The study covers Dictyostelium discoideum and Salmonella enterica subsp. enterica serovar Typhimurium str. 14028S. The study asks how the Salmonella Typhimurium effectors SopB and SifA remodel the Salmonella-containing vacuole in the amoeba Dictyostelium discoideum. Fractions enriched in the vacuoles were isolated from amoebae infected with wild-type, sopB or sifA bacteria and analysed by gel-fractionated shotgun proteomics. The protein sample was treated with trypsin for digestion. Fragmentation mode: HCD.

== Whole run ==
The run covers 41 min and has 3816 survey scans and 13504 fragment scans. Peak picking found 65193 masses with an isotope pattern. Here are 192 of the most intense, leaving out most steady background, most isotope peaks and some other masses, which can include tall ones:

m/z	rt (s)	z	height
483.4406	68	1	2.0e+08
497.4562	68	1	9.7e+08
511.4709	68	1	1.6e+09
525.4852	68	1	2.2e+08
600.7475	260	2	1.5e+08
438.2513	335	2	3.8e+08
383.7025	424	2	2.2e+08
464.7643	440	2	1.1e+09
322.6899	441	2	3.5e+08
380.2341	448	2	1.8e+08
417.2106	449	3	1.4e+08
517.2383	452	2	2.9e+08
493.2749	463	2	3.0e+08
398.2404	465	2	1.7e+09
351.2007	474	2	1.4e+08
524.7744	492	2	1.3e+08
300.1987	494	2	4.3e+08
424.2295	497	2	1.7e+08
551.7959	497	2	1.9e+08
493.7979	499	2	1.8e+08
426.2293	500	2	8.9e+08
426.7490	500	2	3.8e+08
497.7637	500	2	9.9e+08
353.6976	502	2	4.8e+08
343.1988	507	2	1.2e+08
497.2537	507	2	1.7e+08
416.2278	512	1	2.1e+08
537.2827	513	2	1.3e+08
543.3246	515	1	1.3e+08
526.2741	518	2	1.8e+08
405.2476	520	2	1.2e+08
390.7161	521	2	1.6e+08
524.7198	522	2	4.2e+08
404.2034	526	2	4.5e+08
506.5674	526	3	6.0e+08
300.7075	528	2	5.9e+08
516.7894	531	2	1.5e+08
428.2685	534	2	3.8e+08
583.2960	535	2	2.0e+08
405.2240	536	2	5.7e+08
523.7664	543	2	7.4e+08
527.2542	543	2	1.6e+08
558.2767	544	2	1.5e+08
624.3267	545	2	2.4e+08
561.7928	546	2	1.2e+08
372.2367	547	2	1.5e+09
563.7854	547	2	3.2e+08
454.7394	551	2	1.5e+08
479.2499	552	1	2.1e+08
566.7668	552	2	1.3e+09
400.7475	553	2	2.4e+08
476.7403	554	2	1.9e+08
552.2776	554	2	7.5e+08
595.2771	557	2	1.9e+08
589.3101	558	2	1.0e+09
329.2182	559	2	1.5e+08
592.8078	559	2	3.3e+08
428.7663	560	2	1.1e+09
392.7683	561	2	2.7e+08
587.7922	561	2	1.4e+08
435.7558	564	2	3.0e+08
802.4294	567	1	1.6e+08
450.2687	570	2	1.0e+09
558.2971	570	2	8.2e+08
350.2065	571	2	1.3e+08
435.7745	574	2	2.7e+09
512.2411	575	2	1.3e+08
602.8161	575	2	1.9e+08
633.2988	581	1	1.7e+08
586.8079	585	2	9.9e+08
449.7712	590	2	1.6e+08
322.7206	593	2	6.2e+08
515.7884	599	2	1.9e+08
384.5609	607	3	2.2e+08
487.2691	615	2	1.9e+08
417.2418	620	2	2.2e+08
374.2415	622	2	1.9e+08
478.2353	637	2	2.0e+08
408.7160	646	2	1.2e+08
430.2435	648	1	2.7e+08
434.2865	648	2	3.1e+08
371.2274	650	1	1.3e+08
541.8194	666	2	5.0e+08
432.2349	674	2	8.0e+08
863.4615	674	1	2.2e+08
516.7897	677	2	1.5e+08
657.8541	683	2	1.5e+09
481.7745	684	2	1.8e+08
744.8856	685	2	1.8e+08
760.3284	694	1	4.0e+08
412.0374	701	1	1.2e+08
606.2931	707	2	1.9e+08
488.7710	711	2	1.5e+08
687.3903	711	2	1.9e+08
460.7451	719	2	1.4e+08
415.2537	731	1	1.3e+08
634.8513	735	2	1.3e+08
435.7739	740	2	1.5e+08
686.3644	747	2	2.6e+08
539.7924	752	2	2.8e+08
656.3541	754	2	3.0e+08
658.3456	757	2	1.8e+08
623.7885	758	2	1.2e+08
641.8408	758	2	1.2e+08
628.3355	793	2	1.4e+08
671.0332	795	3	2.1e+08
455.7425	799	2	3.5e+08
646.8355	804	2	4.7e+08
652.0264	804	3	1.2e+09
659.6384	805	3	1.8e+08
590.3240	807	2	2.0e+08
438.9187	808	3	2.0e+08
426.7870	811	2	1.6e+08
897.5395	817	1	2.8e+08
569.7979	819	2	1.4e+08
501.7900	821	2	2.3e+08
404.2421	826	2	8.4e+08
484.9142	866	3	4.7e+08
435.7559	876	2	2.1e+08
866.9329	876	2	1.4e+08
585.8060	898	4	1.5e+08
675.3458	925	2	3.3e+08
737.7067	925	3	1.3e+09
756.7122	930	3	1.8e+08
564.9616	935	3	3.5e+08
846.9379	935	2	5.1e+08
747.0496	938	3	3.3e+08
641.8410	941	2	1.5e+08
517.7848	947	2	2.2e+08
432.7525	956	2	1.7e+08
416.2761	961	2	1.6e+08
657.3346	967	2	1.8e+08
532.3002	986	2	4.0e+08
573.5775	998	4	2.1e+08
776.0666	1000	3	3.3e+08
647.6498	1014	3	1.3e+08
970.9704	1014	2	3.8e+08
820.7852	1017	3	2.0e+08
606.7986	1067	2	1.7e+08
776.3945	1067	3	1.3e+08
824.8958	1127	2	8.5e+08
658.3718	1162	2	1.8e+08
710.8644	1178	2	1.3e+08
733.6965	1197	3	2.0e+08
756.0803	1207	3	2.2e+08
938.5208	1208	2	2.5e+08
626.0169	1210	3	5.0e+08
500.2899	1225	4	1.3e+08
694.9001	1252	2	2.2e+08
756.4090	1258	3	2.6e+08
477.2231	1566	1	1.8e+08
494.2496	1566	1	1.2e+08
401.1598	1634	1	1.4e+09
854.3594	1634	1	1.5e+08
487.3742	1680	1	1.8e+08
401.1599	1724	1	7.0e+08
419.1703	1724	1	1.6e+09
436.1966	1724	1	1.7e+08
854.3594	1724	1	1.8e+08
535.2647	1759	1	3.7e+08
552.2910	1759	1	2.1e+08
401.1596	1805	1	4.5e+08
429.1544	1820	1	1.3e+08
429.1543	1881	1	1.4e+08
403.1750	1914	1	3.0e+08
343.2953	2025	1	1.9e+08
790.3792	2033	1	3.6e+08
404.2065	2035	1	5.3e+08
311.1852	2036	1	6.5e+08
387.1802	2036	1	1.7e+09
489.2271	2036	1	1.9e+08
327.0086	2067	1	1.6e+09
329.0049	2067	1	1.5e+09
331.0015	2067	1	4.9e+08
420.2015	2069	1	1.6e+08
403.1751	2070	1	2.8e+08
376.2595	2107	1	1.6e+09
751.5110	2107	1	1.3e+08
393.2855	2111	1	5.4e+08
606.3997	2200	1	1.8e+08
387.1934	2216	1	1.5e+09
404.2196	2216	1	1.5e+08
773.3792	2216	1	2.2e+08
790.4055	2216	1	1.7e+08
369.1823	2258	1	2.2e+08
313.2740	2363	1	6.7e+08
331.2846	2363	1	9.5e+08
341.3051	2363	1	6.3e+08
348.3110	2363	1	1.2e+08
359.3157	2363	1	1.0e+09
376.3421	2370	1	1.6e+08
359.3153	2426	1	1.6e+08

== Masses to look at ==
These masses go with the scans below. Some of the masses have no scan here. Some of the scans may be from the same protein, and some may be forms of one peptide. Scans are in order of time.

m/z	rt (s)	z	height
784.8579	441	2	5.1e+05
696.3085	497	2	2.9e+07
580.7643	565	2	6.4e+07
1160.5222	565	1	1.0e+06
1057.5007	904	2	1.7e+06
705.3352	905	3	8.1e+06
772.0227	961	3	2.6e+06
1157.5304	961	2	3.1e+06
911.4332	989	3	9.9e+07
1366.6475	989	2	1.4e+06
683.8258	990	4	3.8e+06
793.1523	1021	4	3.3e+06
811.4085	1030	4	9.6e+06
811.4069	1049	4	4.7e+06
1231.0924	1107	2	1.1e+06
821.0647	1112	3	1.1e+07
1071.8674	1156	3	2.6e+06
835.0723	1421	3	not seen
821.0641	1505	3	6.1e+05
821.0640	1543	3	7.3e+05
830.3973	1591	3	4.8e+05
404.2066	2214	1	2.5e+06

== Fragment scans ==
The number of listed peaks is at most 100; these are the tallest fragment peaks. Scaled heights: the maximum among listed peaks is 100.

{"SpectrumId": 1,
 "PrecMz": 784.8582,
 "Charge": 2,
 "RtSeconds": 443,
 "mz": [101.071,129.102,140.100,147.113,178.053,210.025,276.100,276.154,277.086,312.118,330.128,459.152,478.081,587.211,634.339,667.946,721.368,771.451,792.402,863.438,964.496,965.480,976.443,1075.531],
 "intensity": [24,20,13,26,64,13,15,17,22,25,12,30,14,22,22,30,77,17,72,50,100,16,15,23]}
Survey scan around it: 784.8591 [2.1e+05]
Rank 1: EAEM(ox)QTAASSSALEK, probability 0.99
Matched peaks: immonium Q = 101.071, y1-H2O = 129.102, y1 = 147.113, int(M(ox)Q) = 276.100, y2 = 276.154, int(EM(ox)) = 277.086, b3-H2O = 312.118, b3 = 330.128, b4-H2O = 459.152, b5-H2O = 587.211, y6 = 634.339, y7 = 721.368, y8 = 792.402, y9 = 863.438, y10 = 964.496, y11-NH3 = 1075.531

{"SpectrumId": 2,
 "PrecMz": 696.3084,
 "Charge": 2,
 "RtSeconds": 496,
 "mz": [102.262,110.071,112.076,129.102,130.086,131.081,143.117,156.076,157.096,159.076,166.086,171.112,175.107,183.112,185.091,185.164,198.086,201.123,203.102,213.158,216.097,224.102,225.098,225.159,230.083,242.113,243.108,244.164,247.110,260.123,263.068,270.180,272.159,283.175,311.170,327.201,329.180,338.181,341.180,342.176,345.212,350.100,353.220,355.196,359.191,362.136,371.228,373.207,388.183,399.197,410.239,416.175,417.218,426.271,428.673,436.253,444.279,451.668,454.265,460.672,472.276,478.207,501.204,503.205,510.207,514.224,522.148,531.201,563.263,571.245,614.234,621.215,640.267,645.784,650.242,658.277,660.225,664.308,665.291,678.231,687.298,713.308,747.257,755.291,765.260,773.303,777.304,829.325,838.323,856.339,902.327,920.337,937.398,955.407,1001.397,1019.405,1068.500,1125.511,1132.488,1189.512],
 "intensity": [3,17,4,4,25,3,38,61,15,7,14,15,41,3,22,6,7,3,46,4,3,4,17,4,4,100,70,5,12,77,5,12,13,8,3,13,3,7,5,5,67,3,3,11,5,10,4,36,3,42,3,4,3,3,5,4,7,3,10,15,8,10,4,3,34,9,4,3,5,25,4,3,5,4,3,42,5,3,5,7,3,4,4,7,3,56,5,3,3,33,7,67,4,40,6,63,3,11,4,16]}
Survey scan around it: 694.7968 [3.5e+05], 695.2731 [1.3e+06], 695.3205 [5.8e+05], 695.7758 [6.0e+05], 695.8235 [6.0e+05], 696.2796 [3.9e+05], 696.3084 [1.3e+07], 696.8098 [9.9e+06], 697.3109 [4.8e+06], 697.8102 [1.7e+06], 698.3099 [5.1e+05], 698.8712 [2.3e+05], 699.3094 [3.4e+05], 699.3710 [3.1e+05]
Rank 1: TTGIVM(ox)DSGDGVSH, probability 0.99
Matched peaks: immonium H = 110.071, int(GV-CO) = 129.102, int(TG-CO) = 131.081, int(GI-CO) = 143.117, y1 = 156.076, int(GV) = 157.096, int(TG) = 159.076, int(GI) = 171.112, a2 = 175.107, b2-H2O = 185.091, int(IV-CO) = 185.164, b2 = 203.102, int(IV) = 213.158, y2-H2O = 225.098, b3-H2O = 242.113, y2 = 243.108, int(VM(ox)) = 247.110, b3 = 260.123, int(M(ox)D) = 263.068, int(GIV) = 270.180, int(TGI) = 272.159, y3 = 342.176, a4 = 345.212, int(M(ox)DS) = 350.100, b4-H2O = 355.196, int(VM(ox)D) = 362.136, int(TGIV) = 371.228, b4 = 373.207, y4 = 399.197, int(GIVM(ox)) = 417.218, y9-CH4SO 2+ = 428.673, a5 = 444.279, y9-H2O 2+ = 451.668, b5-H2O = 454.265, y9 2+ = 460.672, b5 = 472.276, y10-CH4SO 2+ = 478.207, y10-H2O 2+ = 501.204, y10 2+ = 510.207, y5 = 514.224, y6 = 571.245, y7-H2O = 640.267, y13 2+ = 645.784, y7 = 658.277, precursor-CH4SO 2+ = 664.308, precursor-H2O 2+ = 687.298, y8-H2O = 755.291, y8 = 773.303, y9-CH4SO = 856.339, y9-H2O = 902.327, y9 = 920.337, y10-CH4SO = 955.407, y10-H2O = 1001.397, y10 = 1019.405, y12-CH4SO = 1125.511, y11 = 1132.488, y12 = 1189.512

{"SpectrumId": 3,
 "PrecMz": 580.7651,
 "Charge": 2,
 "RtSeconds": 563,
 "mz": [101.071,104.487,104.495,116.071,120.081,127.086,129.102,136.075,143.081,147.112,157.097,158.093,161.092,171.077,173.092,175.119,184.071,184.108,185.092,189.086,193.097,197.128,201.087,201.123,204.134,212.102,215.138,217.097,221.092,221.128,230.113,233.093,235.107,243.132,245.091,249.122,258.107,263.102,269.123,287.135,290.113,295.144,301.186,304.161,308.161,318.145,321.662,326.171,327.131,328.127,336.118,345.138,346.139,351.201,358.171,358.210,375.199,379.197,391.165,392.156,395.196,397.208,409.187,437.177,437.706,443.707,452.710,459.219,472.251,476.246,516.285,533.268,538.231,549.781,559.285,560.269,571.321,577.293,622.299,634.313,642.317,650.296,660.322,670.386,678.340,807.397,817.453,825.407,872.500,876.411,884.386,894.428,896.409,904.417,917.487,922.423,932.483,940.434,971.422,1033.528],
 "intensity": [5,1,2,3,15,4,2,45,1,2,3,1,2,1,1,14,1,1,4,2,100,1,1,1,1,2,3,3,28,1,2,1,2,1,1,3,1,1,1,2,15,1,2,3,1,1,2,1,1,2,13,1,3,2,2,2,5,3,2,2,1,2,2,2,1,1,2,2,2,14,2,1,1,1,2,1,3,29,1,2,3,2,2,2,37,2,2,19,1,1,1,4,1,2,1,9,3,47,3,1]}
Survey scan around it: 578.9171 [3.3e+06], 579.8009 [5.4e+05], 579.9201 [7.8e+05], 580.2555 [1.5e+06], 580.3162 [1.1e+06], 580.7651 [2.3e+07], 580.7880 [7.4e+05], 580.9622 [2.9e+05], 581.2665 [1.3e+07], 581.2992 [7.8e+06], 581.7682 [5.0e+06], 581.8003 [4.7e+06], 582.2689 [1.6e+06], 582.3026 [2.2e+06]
Rank 1: GYS(fo)FTTTAER, probability 0.90
Matched peaks: immonium F = 120.081, immonium Y = 136.075, y1-NH3 = 158.093, int(TA) = 173.092, y1 = 175.119, a2 = 193.097, int(AE) = 201.087, b2 = 221.092, int(FT-CO) = 221.128, int(S(fo)F-CO) = 235.107, int(S(fo)F-H2O) = 245.091, int(FT) = 249.122, int(S(fo)F) = 263.102, y2-NH3 = 287.135, y2 = 304.161, b3 = 336.118, y3-NH3 = 358.171, y3 = 375.199, y4-NH3 = 459.219, y4 = 476.246, y5-H2O = 559.285, y5-NH3 = 560.269, y5 = 577.293, y6 = 678.340, y7-H2O = 807.397, y7 = 825.407, y8-H2O = 922.423, y8 = 940.434

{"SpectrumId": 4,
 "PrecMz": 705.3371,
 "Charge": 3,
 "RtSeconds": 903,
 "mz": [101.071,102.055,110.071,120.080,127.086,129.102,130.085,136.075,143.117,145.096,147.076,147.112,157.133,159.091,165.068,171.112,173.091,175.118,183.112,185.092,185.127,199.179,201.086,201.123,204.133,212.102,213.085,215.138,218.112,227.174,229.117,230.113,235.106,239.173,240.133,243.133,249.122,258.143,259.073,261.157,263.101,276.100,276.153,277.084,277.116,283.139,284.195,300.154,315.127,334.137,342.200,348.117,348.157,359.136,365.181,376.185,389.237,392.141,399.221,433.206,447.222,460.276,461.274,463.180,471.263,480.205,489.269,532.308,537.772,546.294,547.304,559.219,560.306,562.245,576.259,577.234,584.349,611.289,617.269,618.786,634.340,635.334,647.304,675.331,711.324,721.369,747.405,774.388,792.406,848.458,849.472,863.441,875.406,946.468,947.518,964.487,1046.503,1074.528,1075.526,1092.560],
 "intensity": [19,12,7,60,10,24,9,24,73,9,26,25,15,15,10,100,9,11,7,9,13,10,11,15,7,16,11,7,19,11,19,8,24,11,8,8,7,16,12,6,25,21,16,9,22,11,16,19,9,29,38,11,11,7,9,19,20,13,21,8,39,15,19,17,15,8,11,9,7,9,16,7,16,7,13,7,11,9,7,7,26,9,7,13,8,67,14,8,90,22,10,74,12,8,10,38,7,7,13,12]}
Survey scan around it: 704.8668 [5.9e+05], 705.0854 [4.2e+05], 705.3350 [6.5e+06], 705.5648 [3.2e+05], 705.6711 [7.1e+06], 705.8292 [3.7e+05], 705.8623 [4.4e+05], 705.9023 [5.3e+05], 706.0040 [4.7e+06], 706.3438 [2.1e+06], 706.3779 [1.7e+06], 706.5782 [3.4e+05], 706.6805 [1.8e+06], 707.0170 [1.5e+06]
Compared with scan 1, the neutral mass is about 545.29 Da heavier. The peaks in common include scan 1's y1, y2, y6, y7, y8, y9 and y10. Shifted by that mass: scan 1's b3 to 875.406 (b8 here).
Rank 1: VALDFEAEM(ox)QTAASSSALEK, probability 0.99
Matched peaks: immonium Q = 101.071, immonium E = 102.055, immonium F = 120.080, y1-H2O = 129.102, y1-NH3 = 130.085, a2 = 143.117, int(TA-CO) = 145.096, y1 = 147.112, int(AL-CO) = 157.133, b2 = 171.112, int(TA) = 173.091, int(AL) = 185.127, int(EA) = 201.086, int(LD-CO) = 201.123, int(QT-H2O) = 212.102, int(LE-CO) = 215.138, int(LD) = 229.117, int(QT) = 230.113, int(DF-CO) = 235.106, int(LE) = 243.133, int(FE-CO) = 249.122, y2-H2O = 258.143, int(EM(ox)-H2O) = 259.073, int(DF) = 263.101, int(M(ox)Q) = 276.100, y2 = 276.153, int(EM(ox)) = 277.084, int(FE) = 277.116, b3 = 284.195, int(ALD) = 300.154, int(LDF) = 376.185, y3 = 389.237, int(DFE) = 392.141, b4 = 399.221, int(ALDF) = 447.222, y4 = 460.276, int(DFEA) = 463.180, y11-H2O 2+ = 537.772, b5 = 546.294, y5 = 547.304, y12-H2O 2+ = 611.289, y6 = 634.340, b6 = 675.331, y14-H2O 2+ = 711.324, y7 = 721.369, y8-H2O = 774.388, y8 = 792.406, y9 = 863.441, b8 = 875.406, y10 = 964.487, y11-H2O = 1074.528, y11-NH3 = 1075.526

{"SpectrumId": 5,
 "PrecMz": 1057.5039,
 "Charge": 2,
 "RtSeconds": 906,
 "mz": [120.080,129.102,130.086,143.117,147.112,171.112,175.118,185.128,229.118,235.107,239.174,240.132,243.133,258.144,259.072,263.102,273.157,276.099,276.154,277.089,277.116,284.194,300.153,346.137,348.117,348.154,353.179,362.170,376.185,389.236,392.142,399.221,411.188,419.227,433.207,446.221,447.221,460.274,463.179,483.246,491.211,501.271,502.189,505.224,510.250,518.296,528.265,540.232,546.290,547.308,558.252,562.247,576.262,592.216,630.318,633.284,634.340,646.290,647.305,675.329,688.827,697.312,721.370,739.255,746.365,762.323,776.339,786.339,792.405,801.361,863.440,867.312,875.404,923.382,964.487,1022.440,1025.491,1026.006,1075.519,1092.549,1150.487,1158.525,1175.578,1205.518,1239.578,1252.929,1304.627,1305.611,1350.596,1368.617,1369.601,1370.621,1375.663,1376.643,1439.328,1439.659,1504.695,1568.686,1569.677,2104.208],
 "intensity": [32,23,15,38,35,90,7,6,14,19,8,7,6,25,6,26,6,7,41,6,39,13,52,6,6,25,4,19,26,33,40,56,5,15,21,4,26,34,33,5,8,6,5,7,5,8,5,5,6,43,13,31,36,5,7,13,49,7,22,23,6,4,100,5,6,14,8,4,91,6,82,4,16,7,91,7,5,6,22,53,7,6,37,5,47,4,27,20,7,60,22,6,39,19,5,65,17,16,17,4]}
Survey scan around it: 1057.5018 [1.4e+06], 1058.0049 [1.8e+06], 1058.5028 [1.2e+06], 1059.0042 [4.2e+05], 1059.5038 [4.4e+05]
The same neutral mass as scan 4, in a different charge state and at about the same time. Shared peaks include scan 4's y3, y4, y5, y6, y7, y8, y9 and y10.
Rank 1: VALDFEAEM(ox)QTAASSSALEK, probability 0.99
Matched peaks: immonium F = 120.080, y1-H2O = 129.102, y1-NH3 = 130.086, a2 = 143.117, y1 = 147.112, b2 = 171.112, int(AL) = 185.128, int(LD) = 229.118, int(DF-CO) = 235.107, int(LE) = 243.133, y2-H2O = 258.144, int(DF) = 263.102, int(M(ox)Q) = 276.099, y2 = 276.154, int(FE) = 277.116, b3 = 284.194, int(ALD) = 300.153, int(AEM(ox)) = 348.117, int(FEA) = 348.154, int(LDF) = 376.185, y3 = 389.236, int(DFE) = 392.142, b4 = 399.221, int(ALDF) = 447.221, y4 = 460.274, int(DFEA) = 463.179, int(LDFE) = 505.224, a5 = 518.296, b5 = 546.290, y5 = 547.308, y6 = 634.340, b6 = 675.329, y7 = 721.370, b7 = 746.365, y15-NH3 2+ = 776.339, y8 = 792.405, y9 = 863.440, b8 = 875.404, y10 = 964.487, b9 = 1022.440, precursor-CH4SO 2+ = 1025.491, y11-NH3 = 1075.519, y11 = 1092.549, b10 = 1150.487, y12-CH4SO = 1175.578, y12 = 1239.578, y13-CH4SO = 1304.627, y13-H2O = 1350.596, y13 = 1368.617, y14-CH4SO = 1375.663, y14 = 1439.659, y15-CH4SO = 1504.695, y15 = 1568.686, y15 iso1 = 1569.677

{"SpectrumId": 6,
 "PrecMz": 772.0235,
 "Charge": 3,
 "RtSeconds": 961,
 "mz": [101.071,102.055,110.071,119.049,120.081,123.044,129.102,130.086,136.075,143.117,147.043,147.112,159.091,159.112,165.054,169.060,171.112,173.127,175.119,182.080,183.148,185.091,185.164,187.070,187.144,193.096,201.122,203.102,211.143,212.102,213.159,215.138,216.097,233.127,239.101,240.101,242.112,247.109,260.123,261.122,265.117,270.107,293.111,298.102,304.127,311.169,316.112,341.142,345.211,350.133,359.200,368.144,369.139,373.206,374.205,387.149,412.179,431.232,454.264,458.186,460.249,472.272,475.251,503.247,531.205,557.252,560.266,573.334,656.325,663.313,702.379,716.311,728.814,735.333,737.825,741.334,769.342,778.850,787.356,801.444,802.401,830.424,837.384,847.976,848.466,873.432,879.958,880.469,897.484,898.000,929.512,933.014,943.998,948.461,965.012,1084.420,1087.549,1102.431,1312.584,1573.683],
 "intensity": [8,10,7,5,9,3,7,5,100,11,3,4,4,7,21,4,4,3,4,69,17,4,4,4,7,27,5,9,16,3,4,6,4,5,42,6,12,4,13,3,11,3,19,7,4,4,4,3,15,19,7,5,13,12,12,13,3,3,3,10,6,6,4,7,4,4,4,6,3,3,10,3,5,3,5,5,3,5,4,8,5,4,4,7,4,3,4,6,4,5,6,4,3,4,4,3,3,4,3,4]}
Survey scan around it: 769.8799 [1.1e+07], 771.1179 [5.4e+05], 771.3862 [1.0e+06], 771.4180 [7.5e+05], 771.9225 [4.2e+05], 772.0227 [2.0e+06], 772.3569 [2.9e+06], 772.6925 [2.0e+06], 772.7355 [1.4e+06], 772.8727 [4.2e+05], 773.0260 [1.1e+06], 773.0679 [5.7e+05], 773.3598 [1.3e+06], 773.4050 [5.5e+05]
Against scan 2, the neutral mass is about 922.45 Da heavier. Recurring here: that scan's b2, b3, b4 and b5.
Rank 1: TTGIVM(ox)DSGDGVSHTVPIYEGY, probability 0.90
Matched peaks: immonium E = 102.055, immonium H = 110.071, immonium Y = 136.075, y1 = 182.080, b2-H2O = 185.091, b2 = 203.102, y2 = 239.101, b3-H2O = 242.112, b3 = 260.123, a4 = 345.211, y3-H2O = 350.133, y3 = 368.144, b4 = 373.206, int(PIY) = 374.205, b5-H2O = 454.264, b5 = 472.272, int(PIYE) = 503.247, y4 = 531.205, int(PIYEG) = 560.266, b15-H2O 2+ = 728.814, b15 2+ = 737.825, y6 = 741.334, b16 2+ = 787.356

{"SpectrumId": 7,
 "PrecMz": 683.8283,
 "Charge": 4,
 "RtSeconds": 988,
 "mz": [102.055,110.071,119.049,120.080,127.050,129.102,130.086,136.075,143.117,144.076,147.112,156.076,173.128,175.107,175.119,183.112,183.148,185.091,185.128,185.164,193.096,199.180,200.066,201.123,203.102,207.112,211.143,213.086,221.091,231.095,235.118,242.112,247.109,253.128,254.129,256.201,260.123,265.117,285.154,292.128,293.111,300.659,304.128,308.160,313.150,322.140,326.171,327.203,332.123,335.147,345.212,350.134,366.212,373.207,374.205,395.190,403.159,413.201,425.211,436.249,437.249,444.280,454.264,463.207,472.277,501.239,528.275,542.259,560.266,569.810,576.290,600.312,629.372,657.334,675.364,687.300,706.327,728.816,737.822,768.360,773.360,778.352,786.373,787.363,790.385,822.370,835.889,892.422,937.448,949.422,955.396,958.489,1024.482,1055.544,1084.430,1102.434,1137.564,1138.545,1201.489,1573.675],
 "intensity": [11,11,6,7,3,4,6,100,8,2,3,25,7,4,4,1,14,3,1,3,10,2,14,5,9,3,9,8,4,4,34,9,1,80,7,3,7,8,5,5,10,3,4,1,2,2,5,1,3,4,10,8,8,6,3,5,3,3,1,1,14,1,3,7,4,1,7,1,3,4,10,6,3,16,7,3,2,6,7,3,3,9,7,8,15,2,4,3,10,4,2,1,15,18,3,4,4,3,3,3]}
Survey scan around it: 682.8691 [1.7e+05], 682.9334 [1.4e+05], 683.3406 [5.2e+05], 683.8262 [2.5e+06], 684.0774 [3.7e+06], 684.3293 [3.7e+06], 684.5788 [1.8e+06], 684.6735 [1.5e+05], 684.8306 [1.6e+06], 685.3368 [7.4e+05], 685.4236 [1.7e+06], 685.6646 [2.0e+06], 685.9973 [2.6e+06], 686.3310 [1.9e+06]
Relative to scan 6, the neutral mass is about 418.24 Da heavier. Recurring here: scan 6's b2, b3, b4, b5, b15 2+ and b16 2+. Moved by the same mass: scan 6's y1 to 600.312 (y5 here), y2 to 657.334 (y6 here), y3 to 786.373 (y7 here).
Rank 1: TTGIVM(ox)DSGDGVSHTVPIYEGYALPH, probability 0.99
Matched peaks: immonium E = 102.055, immonium H = 110.071, immonium Y = 136.075, y1 = 156.076, int(TV-CO) = 173.128, a2 = 175.107, int(TV-H2O) = 183.112, int(PI-CO) = 183.148, b2-H2O = 185.091, int(AL) = 185.128, int(GY-CO) = 193.096, int(TV) = 201.123, b2 = 203.102, int(PI) = 211.143, int(GY) = 221.091, y2-H2O = 235.118, b3-H2O = 242.112, int(VM(ox)) = 247.109, y2 = 253.128, b3 = 260.123, int(YE-CO) = 265.117, int(GYA) = 292.128, int(YE) = 293.111, y5 2+ = 300.659, int(YEG-H2O) = 332.123, a4 = 345.212, int(YEG) = 350.134, y3 = 366.212, b4 = 373.207, int(PIY) = 374.205, int(VSHT) = 425.211, y4 = 437.249, a5 = 444.280, b5-H2O = 454.264, b5 = 472.277, int(PIYEG) = 560.266, y5 = 600.312, y6 = 657.334, b14 2+ = 687.300, b15-H2O 2+ = 728.816, b15 2+ = 737.822, y7-H2O = 768.360, b16-H2O 2+ = 778.352, y7 = 786.373, b16 2+ = 787.363, b17 2+ = 835.889, b18 2+ = 892.422

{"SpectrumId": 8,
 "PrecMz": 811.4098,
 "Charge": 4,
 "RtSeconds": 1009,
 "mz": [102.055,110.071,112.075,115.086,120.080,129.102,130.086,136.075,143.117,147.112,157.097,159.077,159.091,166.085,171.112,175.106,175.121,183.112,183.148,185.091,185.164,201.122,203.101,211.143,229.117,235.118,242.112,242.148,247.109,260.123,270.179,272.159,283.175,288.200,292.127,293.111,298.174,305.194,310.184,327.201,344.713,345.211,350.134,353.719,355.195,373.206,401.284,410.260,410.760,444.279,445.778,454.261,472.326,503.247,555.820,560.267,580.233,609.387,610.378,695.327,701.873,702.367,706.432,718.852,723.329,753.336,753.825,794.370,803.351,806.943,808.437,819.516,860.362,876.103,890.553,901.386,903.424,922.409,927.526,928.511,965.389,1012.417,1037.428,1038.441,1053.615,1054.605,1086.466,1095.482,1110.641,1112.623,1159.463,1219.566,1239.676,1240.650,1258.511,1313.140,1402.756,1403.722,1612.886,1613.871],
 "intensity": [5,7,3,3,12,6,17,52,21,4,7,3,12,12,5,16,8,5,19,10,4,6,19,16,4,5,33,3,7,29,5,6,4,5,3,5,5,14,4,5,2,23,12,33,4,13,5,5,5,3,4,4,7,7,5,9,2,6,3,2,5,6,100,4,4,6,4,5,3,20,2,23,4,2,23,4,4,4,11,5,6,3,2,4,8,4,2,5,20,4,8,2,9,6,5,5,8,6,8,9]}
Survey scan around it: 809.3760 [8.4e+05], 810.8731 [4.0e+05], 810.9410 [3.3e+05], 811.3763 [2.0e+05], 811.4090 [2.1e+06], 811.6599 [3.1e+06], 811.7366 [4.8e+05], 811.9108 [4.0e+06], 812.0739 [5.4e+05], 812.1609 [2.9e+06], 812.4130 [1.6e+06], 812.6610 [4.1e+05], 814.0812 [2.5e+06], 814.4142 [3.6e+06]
Rank 1: TTGIVM(ox)DSGDGVSH(cam)TVPIYEGYALPHAILR, probability 0.30 / TTGIVM(ox)DSGD(cam)GVSHTVPIYEGYALPHAILR, probability 0.25 / TTGIVM(ox)D(cam)SGDGVSHTVPIYEGYALPHAILR, probability 0.10
Same sequence; the site is what is uncertain.
Matched peaks (best match): immonium E = 102.055, immonium H = 110.071, int(GV-CO) = 129.102, immonium Y = 136.075, int(GI-CO) = 143.117, int(GV) = 157.097, int(TG) = 159.077, int(GI) = 171.112, a2 = 175.106, y1 = 175.121, int(TV-H2O) = 183.112, int(PI-CO) = 183.148, b2-H2O = 185.091, int(TV) = 201.122, b2 = 203.101, int(PI) = 211.143, int(PH) = 235.118, b3-H2O = 242.112, int(VM(ox)) = 247.109, b3 = 260.123, int(GIV) = 270.179, int(TGI) = 272.159, y2 = 288.200, int(GYA) = 292.127, int(YE) = 293.111, int(TVP) = 298.174, y5 2+ = 305.194, y6-NH3 2+ = 345.211, int(YEG) = 350.134, y6 2+ = 353.719, b4-H2O = 355.195, b4 = 373.206, y3 = 401.284, y7 2+ = 410.260, y7 2+ iso1 = 410.760, y8 2+ = 445.778, b5-H2O = 454.261, y4 = 472.326, int(PIYE) = 503.247, y10 2+ = 555.820, int(PIYEG) = 560.267, y5 = 609.387, y12 2+ = 701.873, y6 = 706.432, int(PIYEGY) = 723.329, b8-H2O = 803.351, y14 2+ = 806.943, y7 = 819.516, y8 = 890.553, y9 = 1053.615, y10 = 1110.641, y11 = 1239.676, y14 = 1612.886

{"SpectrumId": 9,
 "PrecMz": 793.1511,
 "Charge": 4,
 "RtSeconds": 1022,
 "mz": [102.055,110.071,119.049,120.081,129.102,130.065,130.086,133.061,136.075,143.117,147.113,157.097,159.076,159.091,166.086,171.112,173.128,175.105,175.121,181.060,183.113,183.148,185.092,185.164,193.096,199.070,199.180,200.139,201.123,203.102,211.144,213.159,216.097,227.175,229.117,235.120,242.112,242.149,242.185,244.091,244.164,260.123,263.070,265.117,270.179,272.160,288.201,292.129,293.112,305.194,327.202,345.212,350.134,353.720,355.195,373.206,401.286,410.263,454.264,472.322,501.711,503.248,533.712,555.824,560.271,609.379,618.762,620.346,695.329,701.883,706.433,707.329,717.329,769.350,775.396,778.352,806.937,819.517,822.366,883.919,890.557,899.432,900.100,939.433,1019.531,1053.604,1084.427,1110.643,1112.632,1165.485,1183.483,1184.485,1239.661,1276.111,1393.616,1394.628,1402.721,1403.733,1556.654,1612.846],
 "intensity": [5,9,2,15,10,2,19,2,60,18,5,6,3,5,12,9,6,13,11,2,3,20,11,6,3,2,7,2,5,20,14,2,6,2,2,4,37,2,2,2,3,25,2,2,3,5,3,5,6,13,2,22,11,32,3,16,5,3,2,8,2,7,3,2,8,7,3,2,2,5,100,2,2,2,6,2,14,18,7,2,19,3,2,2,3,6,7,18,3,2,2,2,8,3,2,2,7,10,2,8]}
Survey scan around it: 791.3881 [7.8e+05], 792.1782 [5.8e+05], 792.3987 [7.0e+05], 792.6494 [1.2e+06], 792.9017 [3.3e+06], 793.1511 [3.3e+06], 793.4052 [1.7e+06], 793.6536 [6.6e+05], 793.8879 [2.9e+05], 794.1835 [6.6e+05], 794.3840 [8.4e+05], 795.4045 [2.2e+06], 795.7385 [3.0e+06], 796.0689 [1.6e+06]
Against scan 7, this peptide measures about 437.29 Da heavier. The peaks in common include that scan's b2, b3 and b4.
Rank 1: TTGIVMDSGDGVSHTVPIYEGYALPHAILR, probability 0.99
Matched peaks: immonium E = 102.055, immonium H = 110.071, int(GV-CO) = 129.102, immonium Y = 136.075, int(GI-CO) = 143.117, int(GV) = 157.097, int(TG) = 159.076, int(GI) = 171.112, int(TV-CO) = 173.128, a2 = 175.105, y1 = 175.121, int(TV-H2O) = 183.113, int(PI-CO) = 183.148, b2-H2O = 185.092, int(IV-CO) = 185.164, int(IL-CO) = 199.180, int(TV) = 201.123, b2 = 203.102, int(PI) = 211.144, int(IV) = 213.159, int(IL) = 227.175, int(PH) = 235.120, b3-H2O = 242.112, b3 = 260.123, int(YE-CO) = 265.117, int(GIV) = 270.179, int(TGI) = 272.160, y2 = 288.201, int(GYA) = 292.129, int(YE) = 293.112, y5 2+ = 305.194, y6-NH3 2+ = 345.212, int(YEG) = 350.134, y6 2+ = 353.720, b4-H2O = 355.195, b4 = 373.206, y3 = 401.286, y7 2+ = 410.263, b5-H2O = 454.264, y4 = 472.322, int(PIYE) = 503.248, y10 2+ = 555.824, int(PIYEG) = 560.271, y5 = 609.379, y11 2+ = 620.346, y12 2+ = 701.883, y6 = 706.433, y14 2+ = 806.937, y7 = 819.517, y8 = 890.557, b26 3+ = 900.100, y9 = 1053.604, y10 = 1110.643, y11 = 1239.661, y12 = 1402.721, y12 iso1 = 1403.733

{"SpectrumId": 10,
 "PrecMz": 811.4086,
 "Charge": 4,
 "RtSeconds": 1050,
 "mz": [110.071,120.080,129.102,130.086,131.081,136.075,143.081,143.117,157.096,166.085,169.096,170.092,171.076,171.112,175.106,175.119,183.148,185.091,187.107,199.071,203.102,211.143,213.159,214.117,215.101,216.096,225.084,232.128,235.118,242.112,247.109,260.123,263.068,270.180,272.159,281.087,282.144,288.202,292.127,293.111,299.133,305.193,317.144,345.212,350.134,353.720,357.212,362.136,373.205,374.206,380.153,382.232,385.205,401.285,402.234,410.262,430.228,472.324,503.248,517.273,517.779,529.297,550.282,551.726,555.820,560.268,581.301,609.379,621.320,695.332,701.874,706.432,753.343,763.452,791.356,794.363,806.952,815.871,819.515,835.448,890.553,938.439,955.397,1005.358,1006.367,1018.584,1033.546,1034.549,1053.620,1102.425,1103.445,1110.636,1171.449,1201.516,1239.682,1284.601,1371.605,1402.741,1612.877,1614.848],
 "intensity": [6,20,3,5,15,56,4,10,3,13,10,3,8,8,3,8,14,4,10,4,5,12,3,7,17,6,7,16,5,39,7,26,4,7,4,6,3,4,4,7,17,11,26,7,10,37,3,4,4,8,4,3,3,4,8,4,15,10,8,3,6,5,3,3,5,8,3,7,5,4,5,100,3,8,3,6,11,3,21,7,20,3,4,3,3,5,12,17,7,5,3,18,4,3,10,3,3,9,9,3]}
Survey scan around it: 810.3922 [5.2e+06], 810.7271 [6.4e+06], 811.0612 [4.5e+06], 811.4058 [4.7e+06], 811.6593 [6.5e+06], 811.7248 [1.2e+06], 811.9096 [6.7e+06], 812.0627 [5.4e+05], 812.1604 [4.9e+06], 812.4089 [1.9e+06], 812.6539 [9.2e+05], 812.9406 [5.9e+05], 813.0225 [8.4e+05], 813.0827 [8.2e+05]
Relative to scan 9, this peptide measures about 73.03 Da heavier. The peaks in common include that scan's y7 2+, y8, y9, y10, y10 2+, y11, y12 and y12 2+.
Rank 1: (cam)-TTGIVM(ox)DSGDGVSHTVPIYEGYALPHAILR, probability 0.75
Matched peaks: immonium H = 110.071, int(GV-CO) = 129.102, a1 = 131.081, immonium Y = 136.075, int(GI-CO) = 143.117, int(GV) = 157.096, int(VS-H2O) = 169.096, int(GI) = 171.112, y1 = 175.119, int(PI-CO) = 183.148, int(VS) = 187.107, int(PI) = 211.143, int(IV) = 213.159, a2 = 232.128, int(PH) = 235.118, b2-H2O = 242.112, int(VM(ox)) = 247.109, b2 = 260.123, int(M(ox)D) = 263.068, int(GIV) = 270.180, int(TGI) = 272.159, y2 = 288.202, int(GYA) = 292.127, int(YE) = 293.111, b3-H2O = 299.133, y5 2+ = 305.193, b3 = 317.144, int(YEG) = 350.134, y6 2+ = 353.720, int(VM(ox)D) = 362.136, int(PIY) = 374.206, y3 = 401.285, a4 = 402.234, y7 2+ = 410.262, b4 = 430.228, y4 = 472.324, int(PIYE) = 503.248, b5 = 529.297, y10 2+ = 555.820, int(PIYEG) = 560.268, y5 = 609.379, y12 2+ = 701.874, y6 = 706.432, b7 = 791.356, b16 2+ = 815.871, y7 = 819.515, y8 = 890.553, y9 = 1053.620, y10 = 1110.636, y11 = 1239.682, y12 = 1402.741, y14 = 1612.877

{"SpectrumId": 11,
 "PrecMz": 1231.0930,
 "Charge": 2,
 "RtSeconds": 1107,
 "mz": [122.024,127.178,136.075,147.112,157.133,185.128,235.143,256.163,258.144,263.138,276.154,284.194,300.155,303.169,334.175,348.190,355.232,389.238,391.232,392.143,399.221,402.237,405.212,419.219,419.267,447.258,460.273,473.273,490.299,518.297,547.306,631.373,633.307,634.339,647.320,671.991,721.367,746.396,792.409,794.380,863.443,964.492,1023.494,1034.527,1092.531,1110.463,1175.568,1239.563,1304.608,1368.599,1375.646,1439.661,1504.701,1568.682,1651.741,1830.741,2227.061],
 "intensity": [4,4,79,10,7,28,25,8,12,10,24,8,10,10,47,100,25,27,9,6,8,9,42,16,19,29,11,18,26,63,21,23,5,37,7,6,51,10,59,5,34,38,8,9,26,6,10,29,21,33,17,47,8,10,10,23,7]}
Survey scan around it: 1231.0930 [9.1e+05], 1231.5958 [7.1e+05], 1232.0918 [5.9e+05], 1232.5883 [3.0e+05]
Relative to scan 5, this peptide measures about 347.18 Da heavier. The peaks in common include scan 5's y4, y5, y6, y7, y8, y9, y10 and y14. Moved by the same mass: scan 5's b2 to 518.297 (b5 here), b3 to 631.373 (b6 here), b4 to 746.396 (b7 here).
Rank 1: LAYVALDFEAEM(ox)QTAASSSALEK, probability 0.99
Matched peaks: immonium Y = 136.075, y1 = 147.112, a2 = 157.133, b2 = 185.128, int(YV-CO) = 235.143, y2-H2O = 258.144, int(YV) = 263.138, y2 = 276.154, int(VAL) = 284.194, int(ALD) = 300.155, int(AYV) = 334.175, b3 = 348.190, y3 = 389.238, int(DFE) = 392.143, int(VALD) = 399.221, int(AYVA) = 405.212, b4 = 447.258, y4 = 460.273, a5 = 490.299, b5 = 518.297, y5 = 547.306, b6 = 631.373, y6 = 634.339, y7 = 721.367, b7 = 746.396, y8 = 792.409, y9 = 863.443, y10 = 964.492, y14 = 1439.661, y15-CH4SO = 1504.701, b15-H2O = 1651.741

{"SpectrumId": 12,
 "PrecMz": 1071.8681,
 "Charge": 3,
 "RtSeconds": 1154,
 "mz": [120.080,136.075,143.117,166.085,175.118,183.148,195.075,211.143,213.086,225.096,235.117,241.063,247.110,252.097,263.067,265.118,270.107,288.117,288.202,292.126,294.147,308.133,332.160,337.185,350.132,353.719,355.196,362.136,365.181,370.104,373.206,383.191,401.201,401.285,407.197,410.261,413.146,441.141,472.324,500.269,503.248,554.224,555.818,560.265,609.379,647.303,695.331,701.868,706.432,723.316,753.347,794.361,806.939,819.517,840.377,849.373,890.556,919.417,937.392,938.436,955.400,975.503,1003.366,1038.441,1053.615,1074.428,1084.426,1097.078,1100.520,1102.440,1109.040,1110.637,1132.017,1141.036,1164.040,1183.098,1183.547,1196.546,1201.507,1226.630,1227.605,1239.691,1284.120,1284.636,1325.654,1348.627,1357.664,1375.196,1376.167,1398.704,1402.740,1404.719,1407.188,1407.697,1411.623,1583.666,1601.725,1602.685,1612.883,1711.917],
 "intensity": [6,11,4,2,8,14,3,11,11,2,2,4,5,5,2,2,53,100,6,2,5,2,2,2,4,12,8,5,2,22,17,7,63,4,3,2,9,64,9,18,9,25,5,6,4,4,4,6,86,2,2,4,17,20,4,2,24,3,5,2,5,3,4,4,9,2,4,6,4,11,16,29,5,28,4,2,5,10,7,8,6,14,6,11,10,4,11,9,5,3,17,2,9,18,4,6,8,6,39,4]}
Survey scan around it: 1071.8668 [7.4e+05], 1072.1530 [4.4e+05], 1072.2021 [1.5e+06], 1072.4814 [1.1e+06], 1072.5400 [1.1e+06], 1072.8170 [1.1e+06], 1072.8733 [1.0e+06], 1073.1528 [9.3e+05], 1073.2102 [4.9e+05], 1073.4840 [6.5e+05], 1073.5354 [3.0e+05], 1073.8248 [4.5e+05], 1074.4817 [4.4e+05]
Compared with scan 9, this peptide measures about 44.01 Da heavier. Recurring here: that scan's y7 2+, y8, y9, y10, y10 2+, y12, y12 2+ and y14 2+.
Rank 1: (fo)-TTGIVM(ox)DSGDGVSHTVPIYEGYALPHAILR, probability 0.85
Matched peaks: immonium Y = 136.075, y1 = 175.118, int(PI-CO) = 183.148, int(PI) = 211.143, b2-H2O = 213.086, int(SH) = 225.096, int(PH) = 235.117, int(VM(ox)) = 247.110, int(M(ox)D) = 263.067, b3-H2O = 270.107, b3 = 288.117, y2 = 288.202, int(GYA) = 292.126, int(YEG) = 350.132, y6 2+ = 353.719, int(VM(ox)D) = 362.136, a4 = 373.206, b4-H2O = 383.191, b4 = 401.201, y3 = 401.285, y7 2+ = 410.261, y4 = 472.324, b5 = 500.269, int(PIYE) = 503.248, y10 2+ = 555.818, int(PIYEG) = 560.265, y5 = 609.379, b6 = 647.303, y12 2+ = 701.868, y6 = 706.432, y14 2+ = 806.939, y7 = 819.517, y8 = 890.556, y9 = 1053.615, y20 2+ = 1097.078, y10 = 1110.637, y23 2+ = 1226.630, y11 = 1239.691, y25-CH4SO 2+ = 1325.654, y25 2+ = 1357.664, y26-CH4SO 2+ = 1375.196, y12 = 1402.740, y26 2+ = 1407.188, y26 2+ iso1 = 1407.697, y14 = 1612.883

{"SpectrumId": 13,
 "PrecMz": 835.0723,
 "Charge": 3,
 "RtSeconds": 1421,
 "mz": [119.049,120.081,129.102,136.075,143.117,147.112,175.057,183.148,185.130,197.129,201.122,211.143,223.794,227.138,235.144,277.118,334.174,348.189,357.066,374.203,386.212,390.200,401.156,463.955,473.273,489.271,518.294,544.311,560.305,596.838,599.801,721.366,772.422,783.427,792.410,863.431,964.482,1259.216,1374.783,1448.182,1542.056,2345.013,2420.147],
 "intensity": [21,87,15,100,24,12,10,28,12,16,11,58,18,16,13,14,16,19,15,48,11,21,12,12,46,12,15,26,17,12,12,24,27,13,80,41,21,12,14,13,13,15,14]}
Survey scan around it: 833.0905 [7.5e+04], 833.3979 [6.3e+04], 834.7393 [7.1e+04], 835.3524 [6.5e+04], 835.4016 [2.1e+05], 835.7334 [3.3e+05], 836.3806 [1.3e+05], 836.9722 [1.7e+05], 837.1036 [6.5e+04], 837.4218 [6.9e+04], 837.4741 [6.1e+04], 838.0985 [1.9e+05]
Rank 1: (ac)-LAYVALDFEAEM(ox)QTAASSSALEK, probability 0.25
Matched peaks: immonium F = 120.081, y1-H2O = 129.102, immonium Y = 136.075, y1 = 147.112, int(AL) = 185.130, b2 = 227.138, int(FE) = 277.118, int(AYV) = 334.174, b3 = 390.200, b4 = 489.271, b5 = 560.305, y7 = 721.366, y8 = 792.410, y9 = 863.431, y10 = 964.482

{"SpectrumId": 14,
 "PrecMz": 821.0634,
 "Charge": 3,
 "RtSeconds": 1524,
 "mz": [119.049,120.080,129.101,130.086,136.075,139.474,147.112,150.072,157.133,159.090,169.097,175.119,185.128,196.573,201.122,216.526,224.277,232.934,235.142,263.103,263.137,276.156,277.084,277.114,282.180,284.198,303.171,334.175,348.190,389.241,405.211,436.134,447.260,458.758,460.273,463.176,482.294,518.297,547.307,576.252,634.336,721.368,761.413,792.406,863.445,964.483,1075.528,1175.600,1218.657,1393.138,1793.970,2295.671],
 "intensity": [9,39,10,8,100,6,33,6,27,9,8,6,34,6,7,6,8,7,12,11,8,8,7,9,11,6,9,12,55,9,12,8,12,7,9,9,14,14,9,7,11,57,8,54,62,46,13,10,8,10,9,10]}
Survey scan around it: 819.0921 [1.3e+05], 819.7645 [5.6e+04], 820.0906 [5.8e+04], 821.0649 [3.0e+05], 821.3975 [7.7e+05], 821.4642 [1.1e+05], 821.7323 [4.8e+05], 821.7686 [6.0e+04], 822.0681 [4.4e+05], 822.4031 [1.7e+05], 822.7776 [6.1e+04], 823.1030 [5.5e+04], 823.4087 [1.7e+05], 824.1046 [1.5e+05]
Same neutral mass as scan 11, in a different charge state, but 7 min later. Shared peaks include scan 11's y3, y4, y5, y6, y7, y8, y9 and y10.
Rank 1: LAYVALDFEAEM(ox)QTAASSSALEK, probability 0.99
Matched peaks: immonium F = 120.080, y1-H2O = 129.101, y1-NH3 = 130.086, immonium Y = 136.075, y1 = 147.112, a2 = 157.133, b2 = 185.128, int(YV-CO) = 235.142, int(DF) = 263.103, int(YV) = 263.137, y2 = 276.156, int(EM(ox)) = 277.084, int(VAL) = 284.198, int(AYV) = 334.175, b3 = 348.190, y3 = 389.241, int(AYVA) = 405.211, b4 = 447.260, y4 = 460.273, b5 = 518.297, y5 = 547.307, y6 = 634.336, y7 = 721.368, y8 = 792.406, y9 = 863.445, y10 = 964.483, b10-H2O = 1075.528

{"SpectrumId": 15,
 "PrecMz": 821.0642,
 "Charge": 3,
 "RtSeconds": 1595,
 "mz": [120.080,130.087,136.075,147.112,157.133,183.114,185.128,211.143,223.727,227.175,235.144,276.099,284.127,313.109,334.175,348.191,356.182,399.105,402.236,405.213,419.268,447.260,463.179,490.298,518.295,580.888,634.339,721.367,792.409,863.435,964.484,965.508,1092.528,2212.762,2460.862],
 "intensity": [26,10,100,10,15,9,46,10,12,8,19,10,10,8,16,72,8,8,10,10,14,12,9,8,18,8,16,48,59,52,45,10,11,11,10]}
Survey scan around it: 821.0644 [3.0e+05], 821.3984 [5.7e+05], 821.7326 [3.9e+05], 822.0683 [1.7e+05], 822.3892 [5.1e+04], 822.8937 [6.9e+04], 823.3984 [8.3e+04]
Same neutral mass as scan 11, in a different charge state, but 8 min later. The peaks in common include scan 11's b4, b5, y1, y6, y7, y8, y9 and y10.
Rank 1: LAYVALDFEAEM(ox)QTAASSSALEK, probability 0.90
Matched peaks: immonium F = 120.080, y1-NH3 = 130.087, immonium Y = 136.075, y1 = 147.112, a2 = 157.133, b2 = 185.128, int(M(ox)Q) = 276.099, int(AYV) = 334.175, b3 = 348.191, int(AYVA) = 405.213, b4 = 447.260, int(DFEA) = 463.179, a5 = 490.298, b5 = 518.295, y6 = 634.339, y7 = 721.367, y8 = 792.409, y9 = 863.435, y10 = 964.484

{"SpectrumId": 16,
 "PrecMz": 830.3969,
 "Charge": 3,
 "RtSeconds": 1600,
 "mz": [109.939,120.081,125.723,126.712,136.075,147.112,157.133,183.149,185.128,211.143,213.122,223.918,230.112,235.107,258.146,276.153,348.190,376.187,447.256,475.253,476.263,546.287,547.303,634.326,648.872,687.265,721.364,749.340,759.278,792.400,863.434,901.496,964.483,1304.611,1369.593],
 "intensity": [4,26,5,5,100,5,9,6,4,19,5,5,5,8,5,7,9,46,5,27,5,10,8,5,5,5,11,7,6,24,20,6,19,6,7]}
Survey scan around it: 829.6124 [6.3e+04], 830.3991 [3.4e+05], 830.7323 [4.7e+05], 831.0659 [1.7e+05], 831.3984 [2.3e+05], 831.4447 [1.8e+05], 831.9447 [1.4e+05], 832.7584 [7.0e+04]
Relative to scan 11, the neutral mass is about 28.00 Da heavier. Shared peaks include that scan's y1, y2, y5, y6, y7, y8, y9 and y10. Moved by the same mass: that scan's b2 to 213.122, b3 to 376.187, b4 to 475.253, b5 to 546.287.
Rank 1: (fo)-LAYVALDFEAEM(ox)QTAASSSALEK, probability 0.90
Matched peaks: immonium F = 120.081, immonium Y = 136.075, y1 = 147.112, a2 = 185.128, b2 = 213.122, int(QT) = 230.112, int(AY) = 235.107, y2-H2O = 258.146, y2 = 276.153, a3 = 348.190, b3 = 376.187, a4 = 447.256, b4 = 475.253, b5 = 546.287, y5 = 547.303, y6 = 634.326, y7 = 721.364, y8 = 792.400, y9 = 863.434, y10 = 964.483

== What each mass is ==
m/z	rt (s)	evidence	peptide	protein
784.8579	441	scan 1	EAEM(ox)QTAASSSALEK	act1 (or a close relative)
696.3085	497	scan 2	TTGIVM(ox)DSGDGVSH	act1 (or a close relative)
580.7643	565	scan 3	GYS(fo)FTTTAER	act1 (or a close relative)
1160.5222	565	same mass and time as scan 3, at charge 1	GYS(fo)FTTTAER	act1 (or a close relative)
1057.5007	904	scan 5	VALDFEAEM(ox)QTAASSSALEK	act1 (or a close relative)
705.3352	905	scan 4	VALDFEAEM(ox)QTAASSSALEK	act1 (or a close relative)
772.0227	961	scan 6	TTGIVM(ox)DSGDGVSHTVPIYEGY	act1 (or a close relative)
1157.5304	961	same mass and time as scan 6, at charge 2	TTGIVM(ox)DSGDGVSHTVPIYEGY	act1 (or a close relative)
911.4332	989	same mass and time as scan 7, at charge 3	TTGIVM(ox)DSGDGVSHTVPIYEGYALPH	act1 (or a close relative)
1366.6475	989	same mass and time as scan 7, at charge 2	TTGIVM(ox)DSGDGVSHTVPIYEGYALPH	act1 (or a close relative)
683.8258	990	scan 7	TTGIVM(ox)DSGDGVSHTVPIYEGYALPH	act1 (or a close relative)
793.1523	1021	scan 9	TTGIVMDSGDGVSHTVPIYEGYALPHAILR	act1 (or a close relative)
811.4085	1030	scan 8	TTGIVM(ox)DSGDGVSH(cam)TVPIYEGYALPHAILR (only a guess)	act1 (or a close relative), if the peptide is right
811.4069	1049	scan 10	(cam)-TTGIVM(ox)DSGDGVSHTVPIYEGYALPHAILR (uncertain)	act1 (or a close relative), if the peptide is right
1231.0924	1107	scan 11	LAYVALDFEAEM(ox)QTAASSSALEK	act1 (or a close relative)
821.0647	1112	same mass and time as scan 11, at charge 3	LAYVALDFEAEM(ox)QTAASSSALEK	act1 (or a close relative)
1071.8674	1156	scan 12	(fo)-TTGIVM(ox)DSGDGVSHTVPIYEGYALPHAILR	act1 (or a close relative)
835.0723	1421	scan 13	(ac)-LAYVALDFEAEM(ox)QTAASSSALEK (only a guess)	act1 (or a close relative), if the peptide is right
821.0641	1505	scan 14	LAYVALDFEAEM(ox)QTAASSSALEK	act1 (or a close relative)
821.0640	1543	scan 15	LAYVALDFEAEM(ox)QTAASSSALEK	act1 (or a close relative)
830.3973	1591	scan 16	(fo)-LAYVALDFEAEM(ox)QTAASSSALEK	act1 (or a close relative)
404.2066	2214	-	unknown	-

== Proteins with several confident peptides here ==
- Scans 1, 2, 3, 4, 5, 6, 7, 9, 11, 12, 14, 15 and 16: 8 peptides of Major actin (act1, P07830). These scans cover residues 149-178, 198-207 and 217-239 of its 376 residues. Each could also come from a close relative. Scans 8, 10 and 13 may belong here too.